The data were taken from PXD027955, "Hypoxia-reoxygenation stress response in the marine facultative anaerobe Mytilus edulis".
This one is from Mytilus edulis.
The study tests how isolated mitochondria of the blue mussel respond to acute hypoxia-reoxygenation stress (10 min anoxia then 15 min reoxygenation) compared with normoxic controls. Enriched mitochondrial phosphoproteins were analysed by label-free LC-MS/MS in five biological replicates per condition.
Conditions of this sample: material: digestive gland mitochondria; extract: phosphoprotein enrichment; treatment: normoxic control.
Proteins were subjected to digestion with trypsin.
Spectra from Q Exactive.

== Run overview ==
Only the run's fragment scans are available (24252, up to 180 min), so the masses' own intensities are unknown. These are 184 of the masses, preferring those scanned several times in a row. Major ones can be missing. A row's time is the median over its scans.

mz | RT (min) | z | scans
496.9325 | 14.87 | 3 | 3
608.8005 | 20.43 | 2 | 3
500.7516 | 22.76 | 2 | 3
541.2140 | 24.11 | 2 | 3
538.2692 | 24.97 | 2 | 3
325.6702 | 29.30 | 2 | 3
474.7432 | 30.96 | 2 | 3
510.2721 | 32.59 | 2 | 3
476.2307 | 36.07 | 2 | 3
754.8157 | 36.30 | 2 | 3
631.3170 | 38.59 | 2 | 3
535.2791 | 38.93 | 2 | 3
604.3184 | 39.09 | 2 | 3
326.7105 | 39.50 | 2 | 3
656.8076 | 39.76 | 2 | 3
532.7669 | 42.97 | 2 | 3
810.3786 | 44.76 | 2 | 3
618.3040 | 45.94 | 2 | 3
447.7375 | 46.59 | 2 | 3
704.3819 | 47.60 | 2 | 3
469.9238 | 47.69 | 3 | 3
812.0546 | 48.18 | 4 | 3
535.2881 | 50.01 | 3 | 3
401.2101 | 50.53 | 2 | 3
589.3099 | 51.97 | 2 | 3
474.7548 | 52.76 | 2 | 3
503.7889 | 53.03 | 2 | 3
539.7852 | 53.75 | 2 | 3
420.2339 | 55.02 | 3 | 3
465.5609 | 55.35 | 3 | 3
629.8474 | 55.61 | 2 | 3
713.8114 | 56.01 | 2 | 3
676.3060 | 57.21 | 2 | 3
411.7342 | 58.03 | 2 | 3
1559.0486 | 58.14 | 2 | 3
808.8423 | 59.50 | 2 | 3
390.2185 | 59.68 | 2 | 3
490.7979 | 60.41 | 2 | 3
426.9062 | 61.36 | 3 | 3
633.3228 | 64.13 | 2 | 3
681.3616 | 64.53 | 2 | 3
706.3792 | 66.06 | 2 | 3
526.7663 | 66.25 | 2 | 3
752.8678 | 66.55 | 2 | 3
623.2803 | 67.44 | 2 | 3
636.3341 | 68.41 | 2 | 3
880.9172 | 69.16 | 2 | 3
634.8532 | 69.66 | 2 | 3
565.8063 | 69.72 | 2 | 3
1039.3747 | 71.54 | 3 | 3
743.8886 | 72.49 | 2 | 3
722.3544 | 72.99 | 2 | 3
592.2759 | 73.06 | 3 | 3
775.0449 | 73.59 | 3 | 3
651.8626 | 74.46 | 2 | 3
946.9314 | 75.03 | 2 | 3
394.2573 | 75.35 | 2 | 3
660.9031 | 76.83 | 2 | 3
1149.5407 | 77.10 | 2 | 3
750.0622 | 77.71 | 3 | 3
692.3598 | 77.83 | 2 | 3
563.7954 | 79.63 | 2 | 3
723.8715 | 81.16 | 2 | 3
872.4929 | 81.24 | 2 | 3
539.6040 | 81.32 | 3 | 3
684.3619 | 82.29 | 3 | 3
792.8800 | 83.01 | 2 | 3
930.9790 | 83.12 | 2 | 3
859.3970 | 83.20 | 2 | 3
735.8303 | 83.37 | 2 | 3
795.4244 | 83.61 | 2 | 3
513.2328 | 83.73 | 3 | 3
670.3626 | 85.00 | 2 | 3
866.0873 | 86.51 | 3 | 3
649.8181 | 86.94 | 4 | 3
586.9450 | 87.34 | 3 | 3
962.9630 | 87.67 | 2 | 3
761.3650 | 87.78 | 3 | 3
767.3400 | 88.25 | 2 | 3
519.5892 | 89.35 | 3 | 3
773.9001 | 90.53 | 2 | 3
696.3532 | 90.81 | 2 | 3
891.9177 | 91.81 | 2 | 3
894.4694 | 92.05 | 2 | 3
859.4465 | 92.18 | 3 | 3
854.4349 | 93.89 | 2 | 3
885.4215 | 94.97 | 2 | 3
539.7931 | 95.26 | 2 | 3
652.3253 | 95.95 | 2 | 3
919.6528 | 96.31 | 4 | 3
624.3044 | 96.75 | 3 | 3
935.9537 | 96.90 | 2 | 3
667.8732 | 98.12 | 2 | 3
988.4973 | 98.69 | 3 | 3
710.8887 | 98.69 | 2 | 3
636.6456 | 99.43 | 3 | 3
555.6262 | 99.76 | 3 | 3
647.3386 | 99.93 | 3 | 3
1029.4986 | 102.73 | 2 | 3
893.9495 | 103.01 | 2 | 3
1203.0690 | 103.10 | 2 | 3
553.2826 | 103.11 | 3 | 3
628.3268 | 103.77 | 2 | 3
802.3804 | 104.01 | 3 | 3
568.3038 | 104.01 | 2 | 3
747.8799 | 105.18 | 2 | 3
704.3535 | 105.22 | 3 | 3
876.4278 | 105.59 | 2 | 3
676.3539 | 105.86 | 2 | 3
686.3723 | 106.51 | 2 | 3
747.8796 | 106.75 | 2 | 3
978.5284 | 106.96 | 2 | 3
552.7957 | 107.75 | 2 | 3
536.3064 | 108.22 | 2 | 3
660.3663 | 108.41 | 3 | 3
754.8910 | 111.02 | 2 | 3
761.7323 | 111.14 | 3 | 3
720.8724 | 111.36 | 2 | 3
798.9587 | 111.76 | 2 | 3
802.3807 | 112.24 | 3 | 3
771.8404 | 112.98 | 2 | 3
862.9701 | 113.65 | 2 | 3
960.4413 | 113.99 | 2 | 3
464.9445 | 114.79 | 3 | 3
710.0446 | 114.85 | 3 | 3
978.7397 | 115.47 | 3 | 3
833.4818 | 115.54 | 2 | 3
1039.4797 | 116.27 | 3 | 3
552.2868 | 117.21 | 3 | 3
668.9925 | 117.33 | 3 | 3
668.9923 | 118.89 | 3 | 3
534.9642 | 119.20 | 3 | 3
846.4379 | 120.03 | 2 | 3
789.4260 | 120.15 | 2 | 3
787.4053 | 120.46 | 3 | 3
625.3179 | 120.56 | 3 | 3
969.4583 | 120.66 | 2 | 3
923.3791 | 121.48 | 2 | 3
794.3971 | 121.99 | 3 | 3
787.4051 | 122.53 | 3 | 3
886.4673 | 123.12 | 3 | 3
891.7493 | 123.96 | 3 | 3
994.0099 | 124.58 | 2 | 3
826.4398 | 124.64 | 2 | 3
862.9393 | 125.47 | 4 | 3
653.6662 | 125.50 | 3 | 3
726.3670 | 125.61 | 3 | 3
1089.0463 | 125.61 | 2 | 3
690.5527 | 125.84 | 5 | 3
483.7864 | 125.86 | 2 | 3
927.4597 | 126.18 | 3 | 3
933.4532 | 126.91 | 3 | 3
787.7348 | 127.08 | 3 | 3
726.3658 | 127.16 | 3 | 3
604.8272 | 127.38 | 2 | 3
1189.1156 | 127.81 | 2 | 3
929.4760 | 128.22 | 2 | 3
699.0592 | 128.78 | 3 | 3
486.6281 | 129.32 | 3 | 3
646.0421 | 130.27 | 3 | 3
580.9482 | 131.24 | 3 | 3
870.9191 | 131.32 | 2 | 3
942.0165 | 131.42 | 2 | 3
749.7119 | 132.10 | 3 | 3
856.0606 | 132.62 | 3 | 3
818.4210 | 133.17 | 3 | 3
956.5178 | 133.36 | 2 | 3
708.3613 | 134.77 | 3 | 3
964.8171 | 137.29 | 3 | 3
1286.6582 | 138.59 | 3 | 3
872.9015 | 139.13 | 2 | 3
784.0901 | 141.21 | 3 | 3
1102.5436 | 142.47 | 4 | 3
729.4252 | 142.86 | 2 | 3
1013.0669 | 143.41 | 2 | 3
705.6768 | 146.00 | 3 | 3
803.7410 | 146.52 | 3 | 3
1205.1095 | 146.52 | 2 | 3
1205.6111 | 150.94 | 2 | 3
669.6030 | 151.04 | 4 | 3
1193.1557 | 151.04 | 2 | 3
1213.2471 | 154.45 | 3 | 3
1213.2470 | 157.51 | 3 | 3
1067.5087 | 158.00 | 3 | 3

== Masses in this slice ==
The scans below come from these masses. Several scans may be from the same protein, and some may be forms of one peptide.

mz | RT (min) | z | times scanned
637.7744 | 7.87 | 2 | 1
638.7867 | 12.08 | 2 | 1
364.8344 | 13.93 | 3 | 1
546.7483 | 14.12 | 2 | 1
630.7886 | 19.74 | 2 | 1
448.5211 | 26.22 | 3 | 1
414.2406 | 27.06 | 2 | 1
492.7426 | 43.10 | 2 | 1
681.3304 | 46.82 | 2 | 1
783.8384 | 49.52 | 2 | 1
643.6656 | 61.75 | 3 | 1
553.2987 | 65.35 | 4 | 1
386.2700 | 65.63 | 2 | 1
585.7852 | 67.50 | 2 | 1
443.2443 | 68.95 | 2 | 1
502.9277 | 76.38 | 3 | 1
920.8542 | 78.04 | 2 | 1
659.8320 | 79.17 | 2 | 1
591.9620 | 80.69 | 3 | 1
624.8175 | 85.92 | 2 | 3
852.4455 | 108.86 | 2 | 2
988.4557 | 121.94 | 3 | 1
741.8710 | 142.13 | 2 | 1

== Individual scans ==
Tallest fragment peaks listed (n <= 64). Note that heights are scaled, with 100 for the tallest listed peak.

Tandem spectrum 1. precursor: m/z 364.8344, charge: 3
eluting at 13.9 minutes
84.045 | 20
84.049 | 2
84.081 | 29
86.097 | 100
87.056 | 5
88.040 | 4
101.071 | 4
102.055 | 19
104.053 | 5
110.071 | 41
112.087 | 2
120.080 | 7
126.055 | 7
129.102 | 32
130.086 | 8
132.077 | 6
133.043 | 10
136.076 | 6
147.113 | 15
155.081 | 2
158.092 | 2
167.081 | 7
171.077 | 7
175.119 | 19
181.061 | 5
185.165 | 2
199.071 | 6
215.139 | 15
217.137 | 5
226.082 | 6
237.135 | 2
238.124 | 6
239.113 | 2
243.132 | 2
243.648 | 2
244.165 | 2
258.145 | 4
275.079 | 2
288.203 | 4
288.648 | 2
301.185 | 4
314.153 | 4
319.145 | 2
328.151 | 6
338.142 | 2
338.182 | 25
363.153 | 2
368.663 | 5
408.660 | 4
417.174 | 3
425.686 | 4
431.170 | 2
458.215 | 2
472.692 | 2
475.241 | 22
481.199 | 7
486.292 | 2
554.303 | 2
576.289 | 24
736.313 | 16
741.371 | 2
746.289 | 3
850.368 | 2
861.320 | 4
Plausible peptides:
  LENC(+57.02)THYR 0.99
Protein: Anoctamin (MEDL_52992, A0A8S3U3Q4)
Assignments: immonium E-H2O at 84.045; immonium L/I at 86.097; immonium N at 87.056; immonium E at 102.055; immonium H at 110.071; immonium R-NH3 at 112.087; immonium C(cam) at 133.043; immonium Y at 136.076; y1-NH3 at 158.092; y1 at 175.119; a2 at 215.139; y3^2 at 238.124; int(TH) at 239.113; b2 at 243.132; int(NC(+57.02)) at 275.079; y4^2 at 288.648; y2 at 338.182; y5^2 at 368.663; y6-NH3^2 at 417.174; y6^2 at 425.686; y3-NH3 at 458.215; y3 at 475.241; y7-H2O^2 at 481.199; y4 at 576.289; y5 at 736.313; y6 at 850.368

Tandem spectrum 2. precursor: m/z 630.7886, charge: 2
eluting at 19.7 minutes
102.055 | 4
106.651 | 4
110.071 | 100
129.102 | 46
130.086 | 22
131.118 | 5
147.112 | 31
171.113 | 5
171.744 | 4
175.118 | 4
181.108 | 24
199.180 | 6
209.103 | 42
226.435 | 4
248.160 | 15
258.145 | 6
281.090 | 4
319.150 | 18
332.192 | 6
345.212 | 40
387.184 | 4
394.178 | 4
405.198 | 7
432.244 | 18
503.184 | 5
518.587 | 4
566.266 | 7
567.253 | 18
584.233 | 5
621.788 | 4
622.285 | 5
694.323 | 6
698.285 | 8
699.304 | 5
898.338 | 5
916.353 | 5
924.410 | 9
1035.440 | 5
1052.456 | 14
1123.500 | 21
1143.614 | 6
Plausible peptides:
  HAQTEMMSPTK 0.99
Protein: Uncharacterized protein (MEDL_52390, A0A8S3U9A4)
Assignments: immonium E at 102.055; immonium H at 110.071; y1-H2O at 129.102; y1-NH3 at 130.086; y1 at 147.112; a2 at 181.108; b2 at 209.103; y2 at 248.160; b3-H2O at 319.150; y3 at 345.212; y4 at 432.244; b5 at 567.253; prec-H2O^2 at 621.788; prec-NH3^2 at 622.285; y6 at 694.323; b6 at 698.285; b8-H2O at 898.338; b8 at 916.353; y8 at 924.410; y9-NH3 at 1035.440; y9 at 1052.456; y10 at 1123.500

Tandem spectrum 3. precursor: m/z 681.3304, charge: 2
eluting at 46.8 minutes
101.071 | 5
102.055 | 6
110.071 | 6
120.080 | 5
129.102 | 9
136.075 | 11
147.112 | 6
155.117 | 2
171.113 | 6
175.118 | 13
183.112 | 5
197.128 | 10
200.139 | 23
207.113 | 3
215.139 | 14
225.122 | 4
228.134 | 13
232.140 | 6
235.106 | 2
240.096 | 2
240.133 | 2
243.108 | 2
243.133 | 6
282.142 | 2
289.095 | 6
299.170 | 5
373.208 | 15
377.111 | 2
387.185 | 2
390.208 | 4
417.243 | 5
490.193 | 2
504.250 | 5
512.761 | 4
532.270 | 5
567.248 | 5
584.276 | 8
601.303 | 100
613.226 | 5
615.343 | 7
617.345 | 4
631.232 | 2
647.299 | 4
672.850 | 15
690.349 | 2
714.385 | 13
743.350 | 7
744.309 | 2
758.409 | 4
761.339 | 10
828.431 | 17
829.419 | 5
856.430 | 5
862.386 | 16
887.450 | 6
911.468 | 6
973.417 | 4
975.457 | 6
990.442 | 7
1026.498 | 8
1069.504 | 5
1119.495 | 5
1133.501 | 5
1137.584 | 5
Plausible peptides:
  LGTDM(+15.99)NLPNSAGR 0.99
Protein: ANKRD50 (MEDL_17266, A0A8S3R145)
Assignments: b2 at 171.113; y1 at 175.118; y2 at 232.140; int(DM(+15.99)N) at 377.111; b4 at 387.185; y4 at 390.208; int(DM(+15.99)NL) at 490.193; y5 at 504.250; y6-NH3 at 584.276; y6 at 601.303; b6-NH3 at 631.232; y7 at 714.385; b7-NH3 at 744.309; b7 at 761.339; y8 at 828.431; y9-CH4SO at 911.468; y9 at 975.457; y10-CH4SO at 1026.498

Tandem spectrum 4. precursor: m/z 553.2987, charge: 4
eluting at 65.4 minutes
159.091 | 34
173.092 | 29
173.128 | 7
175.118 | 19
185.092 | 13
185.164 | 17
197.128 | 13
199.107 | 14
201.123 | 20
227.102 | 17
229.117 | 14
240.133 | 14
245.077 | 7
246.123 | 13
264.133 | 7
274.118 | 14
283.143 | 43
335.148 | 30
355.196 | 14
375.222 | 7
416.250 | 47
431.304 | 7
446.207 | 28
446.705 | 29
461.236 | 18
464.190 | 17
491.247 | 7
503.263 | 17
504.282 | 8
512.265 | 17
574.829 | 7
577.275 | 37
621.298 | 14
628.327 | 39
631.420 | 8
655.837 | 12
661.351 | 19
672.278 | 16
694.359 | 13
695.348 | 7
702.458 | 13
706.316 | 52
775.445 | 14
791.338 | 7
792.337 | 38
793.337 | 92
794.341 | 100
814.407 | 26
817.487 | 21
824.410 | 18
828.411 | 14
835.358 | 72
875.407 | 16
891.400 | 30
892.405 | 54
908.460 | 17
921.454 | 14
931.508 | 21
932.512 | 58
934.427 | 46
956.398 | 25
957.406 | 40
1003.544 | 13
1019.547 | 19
Plausible peptides:
  KLDRPPLTPEKVEEIEC(+57.02)R isolated at M+1 0.99
Protein: Uncharacterized protein (MEDL_52390, A0A8S3U9A4)
Assignments: y1 at 175.118; y2 at 335.148; y3 at 464.190; y4 at 577.275; y17^3 at 694.359; y5 at 706.316; y6 at 835.358; y7 at 934.427

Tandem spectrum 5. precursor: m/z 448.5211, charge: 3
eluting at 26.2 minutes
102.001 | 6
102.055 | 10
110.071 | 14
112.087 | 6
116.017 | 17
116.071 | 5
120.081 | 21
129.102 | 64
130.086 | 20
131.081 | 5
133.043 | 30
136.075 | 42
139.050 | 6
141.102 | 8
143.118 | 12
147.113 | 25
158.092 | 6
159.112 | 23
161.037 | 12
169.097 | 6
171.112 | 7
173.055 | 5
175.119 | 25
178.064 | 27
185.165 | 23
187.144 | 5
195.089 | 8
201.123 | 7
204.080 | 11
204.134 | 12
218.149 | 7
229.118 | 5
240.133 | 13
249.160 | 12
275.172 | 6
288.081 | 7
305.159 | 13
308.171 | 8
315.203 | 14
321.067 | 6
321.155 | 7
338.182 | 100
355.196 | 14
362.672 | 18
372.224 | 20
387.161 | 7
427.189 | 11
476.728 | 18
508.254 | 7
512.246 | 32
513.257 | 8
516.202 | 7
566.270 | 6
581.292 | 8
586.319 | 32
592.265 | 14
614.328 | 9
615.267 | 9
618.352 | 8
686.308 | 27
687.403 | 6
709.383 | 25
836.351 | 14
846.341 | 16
Plausible peptides:
  C(+57.02)C(+57.02)AVEDRDYR 0.99
Protein: Tetraspanin (MEDL_15272, A0A8S3R0P9)
Assignments: immonium E at 102.055; immonium R-NH3 at 112.087; a1 at 133.043; immonium Y at 136.075; y1-NH3 at 158.092; y1 at 175.119; y4^2 at 305.159; b2 at 321.067; y2-NH3 at 321.155; y2 at 338.182; y5^2 at 362.672; int(DRD) at 387.161; y6^2 at 427.189; y7^2 at 476.728; y8^2 at 512.246; int(EDRD) at 516.202; y9^2 at 592.265; y6-NH3 at 836.351

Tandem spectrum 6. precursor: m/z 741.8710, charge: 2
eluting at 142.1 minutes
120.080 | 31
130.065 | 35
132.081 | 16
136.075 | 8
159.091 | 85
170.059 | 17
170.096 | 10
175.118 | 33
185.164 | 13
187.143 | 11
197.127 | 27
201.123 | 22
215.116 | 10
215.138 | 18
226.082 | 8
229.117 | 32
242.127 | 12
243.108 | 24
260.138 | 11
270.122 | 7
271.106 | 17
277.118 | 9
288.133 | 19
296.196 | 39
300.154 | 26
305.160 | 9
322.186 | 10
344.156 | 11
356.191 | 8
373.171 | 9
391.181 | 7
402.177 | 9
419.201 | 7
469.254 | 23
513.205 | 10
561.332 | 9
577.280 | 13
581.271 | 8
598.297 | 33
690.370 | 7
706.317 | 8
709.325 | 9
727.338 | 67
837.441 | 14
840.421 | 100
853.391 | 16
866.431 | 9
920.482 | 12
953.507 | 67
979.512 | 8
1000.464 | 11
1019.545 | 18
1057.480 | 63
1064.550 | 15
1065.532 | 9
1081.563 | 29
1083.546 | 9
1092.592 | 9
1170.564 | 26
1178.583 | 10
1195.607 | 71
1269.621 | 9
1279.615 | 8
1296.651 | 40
Plausible peptides:
  WTNQLLEEFFR 0.99
Protein: Phosphodiesterase (MEDL_35762, A0A8S3SNM4)
Assignments: immonium F at 120.080; immonium W at 159.091; y1 at 175.118; int(NQ) at 243.108; a2 at 260.138; b2-H2O at 270.122; int(EF) at 277.118; b2 at 288.133; y2-NH3 at 305.160; y2 at 322.186; int(TNQ) at 344.156; int(NQL) at 356.191; b3 at 402.177; y3 at 469.254; b4-NH3 at 513.205; y4-NH3 at 581.271; y4 at 598.297; y5-H2O at 709.325; y5 at 727.338; y6 at 840.421; y7 at 953.507; y8 at 1081.563; y9-NH3 at 1178.583; y9 at 1195.607; y10 at 1296.651
Probably mixed in: LTVIGFFESVEDK (2+), giving b2 at 215.138; y3 at 391.181; y5 at 577.280; y7 at 853.391; y8 at 1000.464; y9 at 1057.480; y10 at 1170.564

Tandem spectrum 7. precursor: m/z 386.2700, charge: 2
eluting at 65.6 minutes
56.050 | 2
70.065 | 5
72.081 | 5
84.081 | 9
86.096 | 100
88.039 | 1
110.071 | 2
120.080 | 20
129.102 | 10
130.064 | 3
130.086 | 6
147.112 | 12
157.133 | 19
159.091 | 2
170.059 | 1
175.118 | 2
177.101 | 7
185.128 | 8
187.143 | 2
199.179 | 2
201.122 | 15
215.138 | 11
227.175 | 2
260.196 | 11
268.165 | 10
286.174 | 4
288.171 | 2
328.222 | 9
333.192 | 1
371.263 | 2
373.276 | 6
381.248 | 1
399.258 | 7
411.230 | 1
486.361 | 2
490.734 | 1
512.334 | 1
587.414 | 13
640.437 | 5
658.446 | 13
Plausible peptides:
  LATLLIK 0.95
Protein: CCHC-type domain-containing protein (MEDL_40175, A0A8S3T5S2)
Assignments: immonium K-NH3 at 84.081; immonium L/I at 86.096; y1-H2O at 129.102; y1-NH3 at 130.086; y1 at 147.112; a2 at 157.133; b2 at 185.128; int(TL-CO) at 187.143; int(LL-CO) at 199.179; int(TL) at 215.138; int(LL) at 227.175; y2 at 260.196; b3-H2O at 268.165; b3 at 286.174; int(TLL) at 328.222; a4 at 371.263; y3 at 373.276; b4-H2O at 381.248; b4 at 399.258; y4 at 486.361; y5 at 587.414; y6-H2O at 640.437; y6 at 658.446

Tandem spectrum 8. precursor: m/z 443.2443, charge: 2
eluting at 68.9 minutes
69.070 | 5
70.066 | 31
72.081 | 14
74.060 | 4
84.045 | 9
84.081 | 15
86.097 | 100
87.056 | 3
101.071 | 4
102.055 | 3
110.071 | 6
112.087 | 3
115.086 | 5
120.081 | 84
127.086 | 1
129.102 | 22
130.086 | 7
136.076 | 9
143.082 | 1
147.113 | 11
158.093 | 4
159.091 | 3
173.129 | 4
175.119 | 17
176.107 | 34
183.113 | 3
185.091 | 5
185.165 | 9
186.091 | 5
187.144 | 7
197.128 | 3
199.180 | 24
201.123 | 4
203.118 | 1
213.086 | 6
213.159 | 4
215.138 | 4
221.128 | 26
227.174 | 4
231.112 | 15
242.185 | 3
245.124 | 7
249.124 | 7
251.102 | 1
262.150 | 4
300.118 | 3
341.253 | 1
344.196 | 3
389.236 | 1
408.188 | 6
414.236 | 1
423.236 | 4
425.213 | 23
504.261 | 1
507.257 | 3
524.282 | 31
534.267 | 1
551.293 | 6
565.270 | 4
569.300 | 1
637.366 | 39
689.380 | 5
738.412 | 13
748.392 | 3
Plausible peptides:
  FTLVYSR 0.99
Protein: Anoctamin (MEDL_52992, A0A8S3U3Q4)
Assignments: immonium V at 72.081; immonium T at 74.060; immonium L/I at 86.097; immonium R-NH3 at 112.087; immonium F at 120.081; immonium Y at 136.076; y1-NH3 at 158.093; y1 at 175.119; int(LV-CO) at 185.165; int(TL-CO) at 187.144; int(TL-H2O) at 197.128; int(LV) at 213.159; int(TL) at 215.138; a2 at 221.128; b2-H2O at 231.112; y2-NH3 at 245.124; b2 at 249.124; int(YS) at 251.102; y2 at 262.150; b3-H2O at 344.196; y3-NH3 at 408.188; y3 at 425.213; y4-NH3 at 507.257; y4 at 524.282; y5 at 637.366; y6 at 738.412

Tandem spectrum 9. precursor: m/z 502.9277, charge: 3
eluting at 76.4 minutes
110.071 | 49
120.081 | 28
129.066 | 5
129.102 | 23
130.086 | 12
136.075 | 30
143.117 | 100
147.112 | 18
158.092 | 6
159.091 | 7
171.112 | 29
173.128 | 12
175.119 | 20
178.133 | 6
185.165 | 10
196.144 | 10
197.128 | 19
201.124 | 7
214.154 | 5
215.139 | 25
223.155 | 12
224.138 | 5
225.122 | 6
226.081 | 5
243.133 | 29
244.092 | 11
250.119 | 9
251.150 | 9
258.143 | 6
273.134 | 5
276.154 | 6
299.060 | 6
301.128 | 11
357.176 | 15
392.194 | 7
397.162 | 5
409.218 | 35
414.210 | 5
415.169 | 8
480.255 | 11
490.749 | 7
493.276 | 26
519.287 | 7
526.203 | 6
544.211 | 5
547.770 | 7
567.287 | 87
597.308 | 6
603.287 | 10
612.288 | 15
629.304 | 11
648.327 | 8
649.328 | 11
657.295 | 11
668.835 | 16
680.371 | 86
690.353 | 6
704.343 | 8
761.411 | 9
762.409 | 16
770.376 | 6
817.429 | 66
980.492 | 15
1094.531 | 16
Plausible peptides:
  AVLENYHISASFR 0.99
Protein: Phosphodiesterase (MEDL_35762, A0A8S3SNM4)
Assignments: immonium H at 110.071; immonium F at 120.081; immonium Y at 136.075; a2 at 143.117; y1-NH3 at 158.092; b2 at 171.112; int(IS-CO) at 173.128; y1 at 175.119; int(IS) at 201.124; int(LE-CO) at 215.139; int(HI-CO) at 223.155; int(LE-H2O) at 225.122; int(EN-H2O) at 226.081; int(LE) at 243.133; int(EN) at 244.092; int(HI) at 251.150; int(YH-CO) at 273.134; int(YH) at 301.128; int(LEN) at 357.176; y3-NH3 at 392.194; y3 at 409.218; int(YHI) at 414.210; int(NYH) at 415.169; y4 at 480.255; y8^2 at 490.749; int(ENYH) at 544.211; y9^2 at 547.770; y5 at 567.287; y10-H2O^2 at 603.287; y10^2 at 612.288; y11^2 at 668.835; y6 at 680.371; y7 at 817.429; y8 at 980.492; y9 at 1094.531

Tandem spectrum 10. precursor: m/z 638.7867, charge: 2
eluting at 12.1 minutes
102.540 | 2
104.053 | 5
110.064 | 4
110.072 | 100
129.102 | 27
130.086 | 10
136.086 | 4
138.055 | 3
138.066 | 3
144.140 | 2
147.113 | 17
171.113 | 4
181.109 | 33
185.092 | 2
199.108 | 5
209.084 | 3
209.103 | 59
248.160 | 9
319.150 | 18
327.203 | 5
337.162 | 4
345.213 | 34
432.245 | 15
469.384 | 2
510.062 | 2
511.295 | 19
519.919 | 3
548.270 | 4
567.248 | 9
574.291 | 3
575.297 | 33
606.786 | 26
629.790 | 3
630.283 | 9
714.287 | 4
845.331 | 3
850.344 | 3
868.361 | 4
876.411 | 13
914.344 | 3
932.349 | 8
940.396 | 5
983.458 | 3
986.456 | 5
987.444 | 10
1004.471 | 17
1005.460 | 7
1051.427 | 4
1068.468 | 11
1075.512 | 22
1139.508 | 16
Relative to scan 2, the neutral mass is about 16.00 Da heavier. Recurring here: scan 2's b2, b5, y1, y2, y3 and y4. Shifted by that mass: scan 2's b6 to 714.287, y9 to 1068.468, y10 to 1139.508.
Plausible peptides:
  HAQTEM(+15.99)MSPTK 0.95
Protein: Uncharacterized protein (MEDL_52390, A0A8S3U9A4)
Assignments: immonium M at 104.053; immonium H at 110.072; y1-H2O at 129.102; y1-NH3 at 130.086; y1 at 147.113; int(PT-CO) at 171.113; a2 at 181.109; int(SP) at 185.092; int(PT) at 199.108; b2 at 209.103; y2 at 248.160; b3-H2O at 319.150; y3-H2O at 327.203; b3 at 337.162; y3 at 345.213; y4 at 432.245; b5 at 567.248; prec-CH4SO^2 at 606.786; b6 at 714.287; b7 at 845.331; b8-CH4SO at 868.361; y8-CH4SO at 876.411; b8-H2O at 914.344; y9-CH4SO at 1004.471; y9 at 1068.468; y10-CH4SO at 1075.512; y10 at 1139.508

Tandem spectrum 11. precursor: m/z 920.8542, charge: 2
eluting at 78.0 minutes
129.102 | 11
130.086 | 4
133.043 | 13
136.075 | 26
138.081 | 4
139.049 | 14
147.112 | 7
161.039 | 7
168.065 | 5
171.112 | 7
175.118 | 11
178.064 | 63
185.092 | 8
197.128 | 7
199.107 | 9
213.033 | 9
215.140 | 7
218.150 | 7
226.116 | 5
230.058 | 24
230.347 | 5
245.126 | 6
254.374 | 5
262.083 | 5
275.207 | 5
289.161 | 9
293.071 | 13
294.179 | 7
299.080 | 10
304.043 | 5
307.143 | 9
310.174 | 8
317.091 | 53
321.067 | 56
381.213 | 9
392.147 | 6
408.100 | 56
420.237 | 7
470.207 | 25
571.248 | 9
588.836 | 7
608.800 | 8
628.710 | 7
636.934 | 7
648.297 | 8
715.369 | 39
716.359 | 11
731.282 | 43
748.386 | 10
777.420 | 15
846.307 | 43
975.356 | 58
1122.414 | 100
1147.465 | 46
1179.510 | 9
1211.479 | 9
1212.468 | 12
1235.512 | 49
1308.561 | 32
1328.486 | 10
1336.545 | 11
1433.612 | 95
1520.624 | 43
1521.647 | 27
Plausible peptides:
  C(+57.02)C(+57.02)SPTLFEDC(+57.02)TC(+57.02)YK 0.99
Protein: ANKRD50 (MEDL_17266, A0A8S3R145)
Assignments: y1-H2O at 129.102; y1-NH3 at 130.086; a1 at 133.043; immonium Y at 136.075; y1 at 147.112; int(PT-CO) at 171.112; int(SP) at 185.092; int(PT) at 199.107; int(C(+57.02)T) at 262.083; a2 at 293.071; y2 at 310.174; b2 at 321.067; b3 at 408.100; y3 at 470.207; y4 at 571.248; y5 at 731.282; y6 at 846.307; y7 at 975.356; y8 at 1122.414; y9 at 1235.512; y10 at 1336.545; y11 at 1433.612; y12 at 1520.624

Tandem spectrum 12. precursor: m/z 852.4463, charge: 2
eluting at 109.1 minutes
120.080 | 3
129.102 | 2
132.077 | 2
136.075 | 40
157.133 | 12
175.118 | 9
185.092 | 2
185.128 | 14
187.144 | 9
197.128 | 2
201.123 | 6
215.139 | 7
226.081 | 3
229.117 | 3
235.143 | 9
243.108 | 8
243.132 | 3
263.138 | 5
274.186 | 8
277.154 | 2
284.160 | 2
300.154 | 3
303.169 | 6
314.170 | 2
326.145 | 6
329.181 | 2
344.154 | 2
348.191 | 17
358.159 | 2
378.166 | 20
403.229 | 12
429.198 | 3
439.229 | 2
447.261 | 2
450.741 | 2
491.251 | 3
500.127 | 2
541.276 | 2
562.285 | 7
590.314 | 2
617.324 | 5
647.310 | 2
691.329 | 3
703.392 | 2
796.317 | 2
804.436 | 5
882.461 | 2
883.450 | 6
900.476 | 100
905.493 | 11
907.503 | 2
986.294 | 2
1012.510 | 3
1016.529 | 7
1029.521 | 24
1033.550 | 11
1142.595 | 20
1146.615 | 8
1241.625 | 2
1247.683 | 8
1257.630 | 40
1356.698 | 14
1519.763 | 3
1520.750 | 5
Plausible peptides:
  AIYVDLEPSVVDEVR 0.99
Protein: TUBA (MEDL_33613, A0A8S3SH29)
Assignments: immonium Y at 136.075; a2 at 157.133; y1 at 175.118; int(PS) at 185.092; b2 at 185.128; int(DL-CO) at 201.123; int(LE-CO) at 215.139; int(DL) at 229.117; int(YV-CO) at 235.143; int(LE) at 243.132; int(YV) at 263.138; y2 at 274.186; int(IY) at 277.154; int(PSV) at 284.160; int(VVD) at 314.170; b3 at 348.191; int(DLE) at 358.159; int(YVD) at 378.166; y3 at 403.229; b4 at 447.261; y8^2 at 450.741; int(IYVD) at 491.251; b5 at 562.285; y5 at 617.324; y8-H2O at 882.461; b8-H2O at 883.450; y8 at 900.476; y9 at 1029.521; y10 at 1142.595; y11 at 1257.630; y12 at 1356.698; y13 at 1519.763

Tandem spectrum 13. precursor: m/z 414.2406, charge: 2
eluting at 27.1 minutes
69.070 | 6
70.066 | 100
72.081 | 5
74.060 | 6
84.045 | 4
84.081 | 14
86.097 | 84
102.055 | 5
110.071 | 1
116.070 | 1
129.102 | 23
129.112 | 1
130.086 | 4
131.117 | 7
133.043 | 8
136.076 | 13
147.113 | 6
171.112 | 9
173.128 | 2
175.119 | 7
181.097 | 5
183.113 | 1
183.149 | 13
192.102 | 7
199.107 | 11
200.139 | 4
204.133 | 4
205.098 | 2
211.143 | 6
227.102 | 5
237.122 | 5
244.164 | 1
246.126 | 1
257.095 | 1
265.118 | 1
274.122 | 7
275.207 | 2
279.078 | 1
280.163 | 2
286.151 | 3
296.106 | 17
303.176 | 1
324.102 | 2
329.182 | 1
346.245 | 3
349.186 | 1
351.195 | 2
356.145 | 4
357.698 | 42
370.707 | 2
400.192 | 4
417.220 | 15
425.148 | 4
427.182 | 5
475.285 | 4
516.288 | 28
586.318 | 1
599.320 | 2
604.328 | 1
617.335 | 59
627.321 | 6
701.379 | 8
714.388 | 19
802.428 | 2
Plausible peptides:
  LPTVNQR 0.99
Protein: TOM20 (MEDL_34111, A0A8S3SK54)
Assignments: immonium P at 70.066; immonium V at 72.081; immonium T at 74.060; immonium Q-NH3 at 84.045; immonium L/I at 86.097; immonium R at 129.112; int(PT-CO) at 171.112; y1 at 175.119; int(PT-H2O) at 181.097; a2 at 183.149; int(PT) at 199.107; b2 at 211.143; y2-NH3 at 286.151; y2 at 303.176; y6-NH3^2 at 349.186; y6^2 at 357.698; y3-NH3 at 400.192; y3 at 417.220; y4 at 516.288; y5-H2O at 599.320; y5 at 617.335; y6 at 714.388
Probably mixed in: IC(+57.02)YTPEEAKK (3+), giving y1 at 147.113; b2 at 274.122; y2 at 275.207; y3 at 346.245; y4 at 475.285; y5 at 604.328; y6 at 701.379; y7 at 802.428

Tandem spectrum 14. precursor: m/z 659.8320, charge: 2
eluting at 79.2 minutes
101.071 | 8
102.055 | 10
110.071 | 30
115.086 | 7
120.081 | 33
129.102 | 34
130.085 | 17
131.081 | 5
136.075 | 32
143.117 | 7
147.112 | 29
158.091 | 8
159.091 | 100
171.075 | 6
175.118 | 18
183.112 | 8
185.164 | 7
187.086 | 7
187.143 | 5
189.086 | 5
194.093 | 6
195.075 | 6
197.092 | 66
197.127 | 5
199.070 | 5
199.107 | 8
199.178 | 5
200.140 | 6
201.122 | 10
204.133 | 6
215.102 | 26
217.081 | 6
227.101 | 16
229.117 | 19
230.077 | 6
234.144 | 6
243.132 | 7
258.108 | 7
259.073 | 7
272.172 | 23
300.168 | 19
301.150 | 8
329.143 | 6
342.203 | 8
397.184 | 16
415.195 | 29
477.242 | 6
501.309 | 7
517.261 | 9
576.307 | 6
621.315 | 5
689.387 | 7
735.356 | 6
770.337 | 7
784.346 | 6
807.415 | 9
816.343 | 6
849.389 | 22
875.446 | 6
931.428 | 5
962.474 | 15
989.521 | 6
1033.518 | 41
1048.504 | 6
Plausible peptides:
  (+42.01)-TAAPETVEMTVK 0.90
Protein: Mitochondrial 2-oxodicarboxylate carrier (MEDL_34086, A0A8S3SRH6)
Assignments: immonium E at 102.055; y1-H2O at 129.102; y1-NH3 at 130.085; y1 at 147.112; b2-H2O at 197.092; b2 at 215.102; y9^2 at 517.261; y7 at 807.415; y9 at 1033.518

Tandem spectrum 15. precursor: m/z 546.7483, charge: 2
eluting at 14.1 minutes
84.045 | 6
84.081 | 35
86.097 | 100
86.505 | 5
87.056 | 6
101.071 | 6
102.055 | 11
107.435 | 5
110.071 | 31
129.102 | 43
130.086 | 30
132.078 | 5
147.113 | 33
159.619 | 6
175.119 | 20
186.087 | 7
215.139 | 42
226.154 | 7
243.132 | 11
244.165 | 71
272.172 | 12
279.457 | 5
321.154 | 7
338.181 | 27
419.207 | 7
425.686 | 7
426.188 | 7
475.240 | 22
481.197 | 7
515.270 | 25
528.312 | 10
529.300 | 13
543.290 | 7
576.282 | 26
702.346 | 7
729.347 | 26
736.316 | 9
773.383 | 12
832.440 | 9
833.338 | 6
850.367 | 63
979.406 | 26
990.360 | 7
The same neutral mass as scan 1, in a different charge state and at about the same time. Shared peaks include that scan's b2, y1, y2, y3, y4, y5, y6 and y6^2.
Plausible peptides:
  LENC(+57.02)THYR 0.99
Protein: Anoctamin (MEDL_52992, A0A8S3U3Q4)
Assignments: immonium E-H2O at 84.045; immonium L/I at 86.097; immonium N at 87.056; immonium E at 102.055; immonium H at 110.071; y1 at 175.119; a2 at 215.139; b2 at 243.132; y2-NH3 at 321.154; y2 at 338.181; y6^2 at 425.686; y6^2 isotope at 426.188; y3 at 475.240; y7-H2O^2 at 481.197; y4 at 576.282; y5 at 736.316; y6-NH3 at 833.338; y6 at 850.367; y7 at 979.406

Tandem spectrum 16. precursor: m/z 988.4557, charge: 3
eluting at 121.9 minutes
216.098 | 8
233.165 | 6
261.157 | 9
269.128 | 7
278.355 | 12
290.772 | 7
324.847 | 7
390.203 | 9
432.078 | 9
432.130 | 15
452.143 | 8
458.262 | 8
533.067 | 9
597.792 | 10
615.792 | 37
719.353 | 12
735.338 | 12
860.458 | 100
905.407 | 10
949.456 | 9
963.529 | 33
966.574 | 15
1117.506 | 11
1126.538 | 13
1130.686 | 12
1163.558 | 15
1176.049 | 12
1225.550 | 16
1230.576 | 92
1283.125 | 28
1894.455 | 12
Plausible peptides:
  GFSWAEQVEQGEDGVLPPSTETIDENK isolated at M+1 0.55
  GFSWAEQVEQ(+0.98)GEDGVLPPSTETIDENK 0.05
Protein: Eukaryotic translation initiation factor 3 subunit G (MEDL_42661, A0A8S3T8U1), if the peptide is right
Assignments under the best match: y2 at 261.157; y3 at 390.203; y11^2 at 615.792; y6 at 719.353; b8 at 905.407; y8 at 949.456; y11 at 1230.576

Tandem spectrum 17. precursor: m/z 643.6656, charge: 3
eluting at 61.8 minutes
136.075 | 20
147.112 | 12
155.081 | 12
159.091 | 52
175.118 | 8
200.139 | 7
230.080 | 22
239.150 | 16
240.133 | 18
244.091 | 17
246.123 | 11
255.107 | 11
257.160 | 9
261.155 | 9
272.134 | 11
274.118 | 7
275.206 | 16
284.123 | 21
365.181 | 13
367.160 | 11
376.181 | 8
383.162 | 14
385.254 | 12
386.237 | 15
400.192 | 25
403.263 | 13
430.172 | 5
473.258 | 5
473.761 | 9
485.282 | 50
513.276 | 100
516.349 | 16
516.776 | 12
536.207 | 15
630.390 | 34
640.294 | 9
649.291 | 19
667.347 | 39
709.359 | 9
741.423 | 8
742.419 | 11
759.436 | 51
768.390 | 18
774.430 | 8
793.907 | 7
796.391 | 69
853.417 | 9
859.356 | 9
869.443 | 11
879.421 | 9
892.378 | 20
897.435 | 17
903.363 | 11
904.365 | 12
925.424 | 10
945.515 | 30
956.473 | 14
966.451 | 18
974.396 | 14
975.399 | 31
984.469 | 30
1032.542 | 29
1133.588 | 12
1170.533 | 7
Plausible peptides: unidentified

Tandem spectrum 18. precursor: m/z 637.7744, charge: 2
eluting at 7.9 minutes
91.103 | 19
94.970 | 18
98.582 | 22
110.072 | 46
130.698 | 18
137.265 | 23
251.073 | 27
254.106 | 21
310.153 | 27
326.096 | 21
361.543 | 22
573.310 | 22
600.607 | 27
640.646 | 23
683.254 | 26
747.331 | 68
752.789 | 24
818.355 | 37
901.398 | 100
Plausible peptides:
  ATHM(+15.99)APGSDTDR 0.90
Protein: Tetraspanin (MEDL_15272, A0A8S3R0P9)
Assignments: immonium H at 110.072; b3 at 310.153; y7 at 747.331; y8 at 818.355; y9-CH4SO at 901.398

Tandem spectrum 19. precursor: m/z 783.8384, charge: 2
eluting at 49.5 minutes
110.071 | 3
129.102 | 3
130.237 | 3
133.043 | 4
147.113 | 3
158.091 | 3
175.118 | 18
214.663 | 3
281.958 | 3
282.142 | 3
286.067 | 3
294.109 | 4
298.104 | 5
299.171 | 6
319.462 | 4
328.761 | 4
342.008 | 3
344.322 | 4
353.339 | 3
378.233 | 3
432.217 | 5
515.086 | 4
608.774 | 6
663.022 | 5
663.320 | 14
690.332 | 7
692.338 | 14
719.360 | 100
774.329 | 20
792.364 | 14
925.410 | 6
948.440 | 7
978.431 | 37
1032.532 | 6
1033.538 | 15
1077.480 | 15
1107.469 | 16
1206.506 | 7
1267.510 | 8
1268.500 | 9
Plausible peptides:
  QGLC(+57.02)EGEEC(+57.02)SQLR isolated at M+1 0.99
Protein: Tetratricopeptide repeat protein 17 (MEDL_37213, A0A8S3SR38)
Assignments: immonium C(cam) at 133.043; a2 at 158.091; y1 at 175.118; b3-NH3 at 282.142; b3 at 299.171; y5 at 663.320; prec-H2O^2 at 774.329; y6 at 792.364; y8 at 978.431; y9 at 1107.469; y10 at 1267.510

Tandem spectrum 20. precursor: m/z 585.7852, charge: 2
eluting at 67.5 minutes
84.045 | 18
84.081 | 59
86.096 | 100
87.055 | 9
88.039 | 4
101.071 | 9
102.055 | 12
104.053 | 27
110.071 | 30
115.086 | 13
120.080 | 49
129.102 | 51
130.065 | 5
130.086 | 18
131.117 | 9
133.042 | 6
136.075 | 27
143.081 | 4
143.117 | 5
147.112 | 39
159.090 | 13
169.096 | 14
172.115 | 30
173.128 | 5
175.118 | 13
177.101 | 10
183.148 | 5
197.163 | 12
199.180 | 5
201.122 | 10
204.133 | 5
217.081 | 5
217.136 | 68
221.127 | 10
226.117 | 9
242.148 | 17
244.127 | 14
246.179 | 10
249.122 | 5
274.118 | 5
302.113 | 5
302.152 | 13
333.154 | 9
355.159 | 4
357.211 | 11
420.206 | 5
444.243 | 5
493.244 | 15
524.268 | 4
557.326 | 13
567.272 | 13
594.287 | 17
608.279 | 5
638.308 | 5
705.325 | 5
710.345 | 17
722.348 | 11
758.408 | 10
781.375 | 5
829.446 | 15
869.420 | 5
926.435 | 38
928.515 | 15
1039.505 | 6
Plausible peptides:
  MLGFQTSC(+57.02)VK 0.99
Protein: Uncharacterized protein (MEDL_52390, A0A8S3U9A4)
Assignments: immonium Q-NH3 at 84.045; immonium K-NH3 at 84.081; immonium L/I at 86.096; immonium Q at 101.071; immonium M at 104.053; immonium F at 120.080; y1-H2O at 129.102; y1-NH3 at 130.086; immonium C(cam) at 133.042; y1 at 147.112; a2 at 217.136; y2 at 246.179; b3 at 302.152; int(GFQ) at 333.154; y4 at 493.244; y5 at 594.287; y6-NH3 at 705.325; y6 at 722.348; y7 at 869.420; y8 at 926.435

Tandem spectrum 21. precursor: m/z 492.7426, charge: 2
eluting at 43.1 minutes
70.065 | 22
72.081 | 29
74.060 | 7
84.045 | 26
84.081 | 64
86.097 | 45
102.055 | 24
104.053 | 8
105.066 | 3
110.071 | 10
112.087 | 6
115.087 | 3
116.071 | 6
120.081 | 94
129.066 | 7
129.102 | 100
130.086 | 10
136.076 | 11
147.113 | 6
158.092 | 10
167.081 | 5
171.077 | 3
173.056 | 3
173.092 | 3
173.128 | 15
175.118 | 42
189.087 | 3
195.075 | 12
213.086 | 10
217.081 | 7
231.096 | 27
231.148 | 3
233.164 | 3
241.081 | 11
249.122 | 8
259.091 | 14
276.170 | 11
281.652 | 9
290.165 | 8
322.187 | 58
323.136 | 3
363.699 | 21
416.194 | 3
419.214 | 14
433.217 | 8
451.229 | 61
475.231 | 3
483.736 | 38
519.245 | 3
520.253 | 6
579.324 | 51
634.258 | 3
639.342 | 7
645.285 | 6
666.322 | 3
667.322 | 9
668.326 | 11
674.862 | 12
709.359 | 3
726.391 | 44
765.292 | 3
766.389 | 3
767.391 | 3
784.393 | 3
Plausible peptides:
  EEFKEFR 0.99
Protein: Phosphodiesterase (MEDL_35762, A0A8S3SNM4)
Assignments: immonium E-H2O at 84.045; immonium K-NH3 at 84.081; a1 at 102.055; immonium R-NH3 at 112.087; immonium F at 120.081; y1-NH3 at 158.092; y1 at 175.118; a2 at 231.096; b2-H2O at 241.081; b2 at 259.091; int(FK) at 276.170; y4-NH3^2 at 281.652; y4^2 at 290.165; y2 at 322.187; y5^2 at 363.699; y6-H2O^2 at 419.214; y3-H2O at 433.217; y3 at 451.229; prec-H2O^2 at 483.736; y4 at 579.324; b5-H2O at 645.285; y5-NH3 at 709.359; y5 at 726.391

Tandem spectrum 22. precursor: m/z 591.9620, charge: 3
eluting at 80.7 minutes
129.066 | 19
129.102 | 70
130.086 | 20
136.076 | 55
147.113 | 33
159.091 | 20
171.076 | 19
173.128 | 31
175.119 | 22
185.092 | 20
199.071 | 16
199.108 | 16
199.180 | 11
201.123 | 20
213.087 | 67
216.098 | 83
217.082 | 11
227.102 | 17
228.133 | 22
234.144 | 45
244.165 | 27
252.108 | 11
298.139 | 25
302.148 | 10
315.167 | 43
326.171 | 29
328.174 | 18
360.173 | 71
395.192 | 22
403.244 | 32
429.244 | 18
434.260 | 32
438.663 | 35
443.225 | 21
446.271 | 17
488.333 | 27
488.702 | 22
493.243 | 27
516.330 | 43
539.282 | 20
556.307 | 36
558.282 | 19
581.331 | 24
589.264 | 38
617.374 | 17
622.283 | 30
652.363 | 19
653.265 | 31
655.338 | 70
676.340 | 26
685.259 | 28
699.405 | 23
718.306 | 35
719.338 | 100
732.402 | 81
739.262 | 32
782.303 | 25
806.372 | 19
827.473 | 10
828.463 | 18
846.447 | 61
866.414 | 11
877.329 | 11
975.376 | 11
Plausible peptides:
  TNVQLPDLSSPEAM(+15.99)QK 0.99
Protein: TOM20 (MEDL_34111, A0A8S3SK54)
Assignments: y1-H2O at 129.102; y1-NH3 at 130.086; y1 at 147.113; b2-NH3 at 199.071; b2 at 216.098; b3-NH3 at 298.139; b3 at 315.167; int(LPD) at 326.171; y6-CH4SO^2 at 328.174; y6^2 at 360.173; y4-CH4SO at 429.244; b4 at 443.225; y4 at 493.243; b5-NH3 at 539.282; b5 at 556.307; y15^3 at 558.282; y5 at 622.283; y6-CH4SO at 655.338; y6 at 719.338; y7 at 806.372

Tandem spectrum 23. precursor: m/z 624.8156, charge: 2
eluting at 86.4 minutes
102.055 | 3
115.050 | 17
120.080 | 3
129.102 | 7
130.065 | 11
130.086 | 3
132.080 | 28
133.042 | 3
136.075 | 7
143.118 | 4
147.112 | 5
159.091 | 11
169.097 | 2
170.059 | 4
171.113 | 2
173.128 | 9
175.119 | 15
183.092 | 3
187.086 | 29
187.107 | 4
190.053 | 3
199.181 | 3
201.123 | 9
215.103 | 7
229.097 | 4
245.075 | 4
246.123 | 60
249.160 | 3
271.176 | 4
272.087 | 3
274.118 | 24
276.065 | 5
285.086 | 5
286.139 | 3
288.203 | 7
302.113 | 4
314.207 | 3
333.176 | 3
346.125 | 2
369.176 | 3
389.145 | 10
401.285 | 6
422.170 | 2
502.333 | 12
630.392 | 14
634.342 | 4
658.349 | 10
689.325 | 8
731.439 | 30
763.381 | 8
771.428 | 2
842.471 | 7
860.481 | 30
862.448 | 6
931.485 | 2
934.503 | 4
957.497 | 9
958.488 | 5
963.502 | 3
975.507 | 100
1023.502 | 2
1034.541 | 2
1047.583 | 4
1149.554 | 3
Plausible peptides:
  SWDETQTLLR 0.99
Protein: Tetraspanin (MEDL_15272, A0A8S3R0P9)
Assignments: immonium E at 102.055; immonium W at 159.091; y1 at 175.119; int(DE) at 245.075; a2 at 246.123; y2-NH3 at 271.176; b2 at 274.118; y2 at 288.203; int(WD) at 302.113; int(DET) at 346.125; b3 at 389.145; y3 at 401.285; y4 at 502.333; y5 at 630.392; y6 at 731.439; y7-H2O at 842.471; y7 at 860.481; y8-H2O at 957.497; y8-NH3 at 958.488; y8 at 975.507
Probably mixed in: VDATVETSLGEK (2+), giving y1 at 147.112; b2 at 215.103; b3 at 286.139; y3 at 333.176; y6 at 634.342; y7 at 763.381; y8 at 862.448; y9 at 963.502; y11 at 1149.554

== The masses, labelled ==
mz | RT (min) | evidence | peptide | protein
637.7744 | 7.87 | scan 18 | ATHM(+15.99)APGSDTDR | Tetraspanin (A0A8S3R0P9)
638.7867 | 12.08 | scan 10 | HAQTEM(+15.99)MSPTK | Uncharacterized protein (A0A8S3U9A4)
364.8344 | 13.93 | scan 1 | LENC(+57.02)THYR | Anoctamin (A0A8S3U3Q4)
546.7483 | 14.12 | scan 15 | LENC(+57.02)THYR | Anoctamin (A0A8S3U3Q4)
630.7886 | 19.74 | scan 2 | HAQTEMMSPTK | Uncharacterized protein (A0A8S3U9A4)
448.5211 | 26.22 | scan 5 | C(+57.02)C(+57.02)AVEDRDYR | Tetraspanin (A0A8S3R0P9)
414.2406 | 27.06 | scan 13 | LPTVNQR | TOM20 (A0A8S3SK54)
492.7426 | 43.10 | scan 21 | EEFKEFR | Phosphodiesterase (A0A8S3SNM4)
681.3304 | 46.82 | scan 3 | LGTDM(+15.99)NLPNSAGR | ANKRD50 (A0A8S3R145)
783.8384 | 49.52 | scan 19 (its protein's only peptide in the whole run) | QGLC(+57.02)EGEEC(+57.02)SQLR isolated at M+1 | Tetratricopeptide repeat protein 17 (A0A8S3SR38) (rests on one peptide)
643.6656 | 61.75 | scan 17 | unassigned | -
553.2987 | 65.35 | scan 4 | KLDRPPLTPEKVEEIEC(+57.02)R isolated at M+1 | Uncharacterized protein (A0A8S3U9A4)
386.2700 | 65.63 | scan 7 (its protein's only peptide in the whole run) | LATLLIK | CCHC-type domain-containing protein (A0A8S3T5S2) (rests on one peptide)
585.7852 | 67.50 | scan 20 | MLGFQTSC(+57.02)VK | Uncharacterized protein (A0A8S3U9A4)
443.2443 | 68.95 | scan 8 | FTLVYSR | Anoctamin (A0A8S3U3Q4)
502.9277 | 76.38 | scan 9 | AVLENYHISASFR | Phosphodiesterase (A0A8S3SNM4)
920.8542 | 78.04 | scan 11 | C(+57.02)C(+57.02)SPTLFEDC(+57.02)TC(+57.02)YK | ANKRD50 (A0A8S3R145)
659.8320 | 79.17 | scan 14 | (+42.01)-TAAPETVEMTVK | Mitochondrial 2-oxodicarboxylate carrier (A0A8S3SRH6)
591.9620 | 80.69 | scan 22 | TNVQLPDLSSPEAM(+15.99)QK | TOM20 (A0A8S3SK54)
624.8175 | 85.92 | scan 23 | SWDETQTLLR | Tetraspanin (A0A8S3R0P9)
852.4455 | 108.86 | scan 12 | AIYVDLEPSVVDEVR | TUBA (A0A8S3SH29)
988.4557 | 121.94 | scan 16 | GFSWAEQVEQGEDGVLPPSTETIDENK isolated at M+1 (uncertain) | Eukaryotic translation initiation factor 3 subunit G (A0A8S3T8U1), if the peptide is right
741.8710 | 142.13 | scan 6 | WTNQLLEEFFR | Phosphodiesterase (A0A8S3SNM4)

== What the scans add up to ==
- Scans 1, 8 and 15: 2 peptides of Anoctamin (MEDL_52992, A0A8S3U3Q4). These scans cover residues 204-210 and 445-452 of its 959 residues.
- Scans 2, 4, 10 and 20: 3 peptides of Uncharacterized protein (MEDL_52390, A0A8S3U9A4). These scans cover residues 115-125, 198-215 and 239-248 of its 353 residues.
- Scans 3 and 11: 2 peptides of ANKRD50 (MEDL_17266, A0A8S3R145). These scans cover residues 134-147 and 422-434 of its 880 residues.
- Scans 5, 18 and 23: 3 peptides of Tetraspanin (MEDL_15272, A0A8S3R0P9). These scans cover residues 138-157 and 204-215 of its 278 residues.
- Scans 6, 9 and 21: 3 peptides of Phosphodiesterase (MEDL_35762, A0A8S3SNM4). These scans cover residues 340-352, 368-374 and 434-444 of its 619 residues.
- Scans 13 and 22: 2 peptides of TOM20 (MEDL_34111, A0A8S3SK54). These scans cover residues 57-72 and 130-136 of its 154 residues.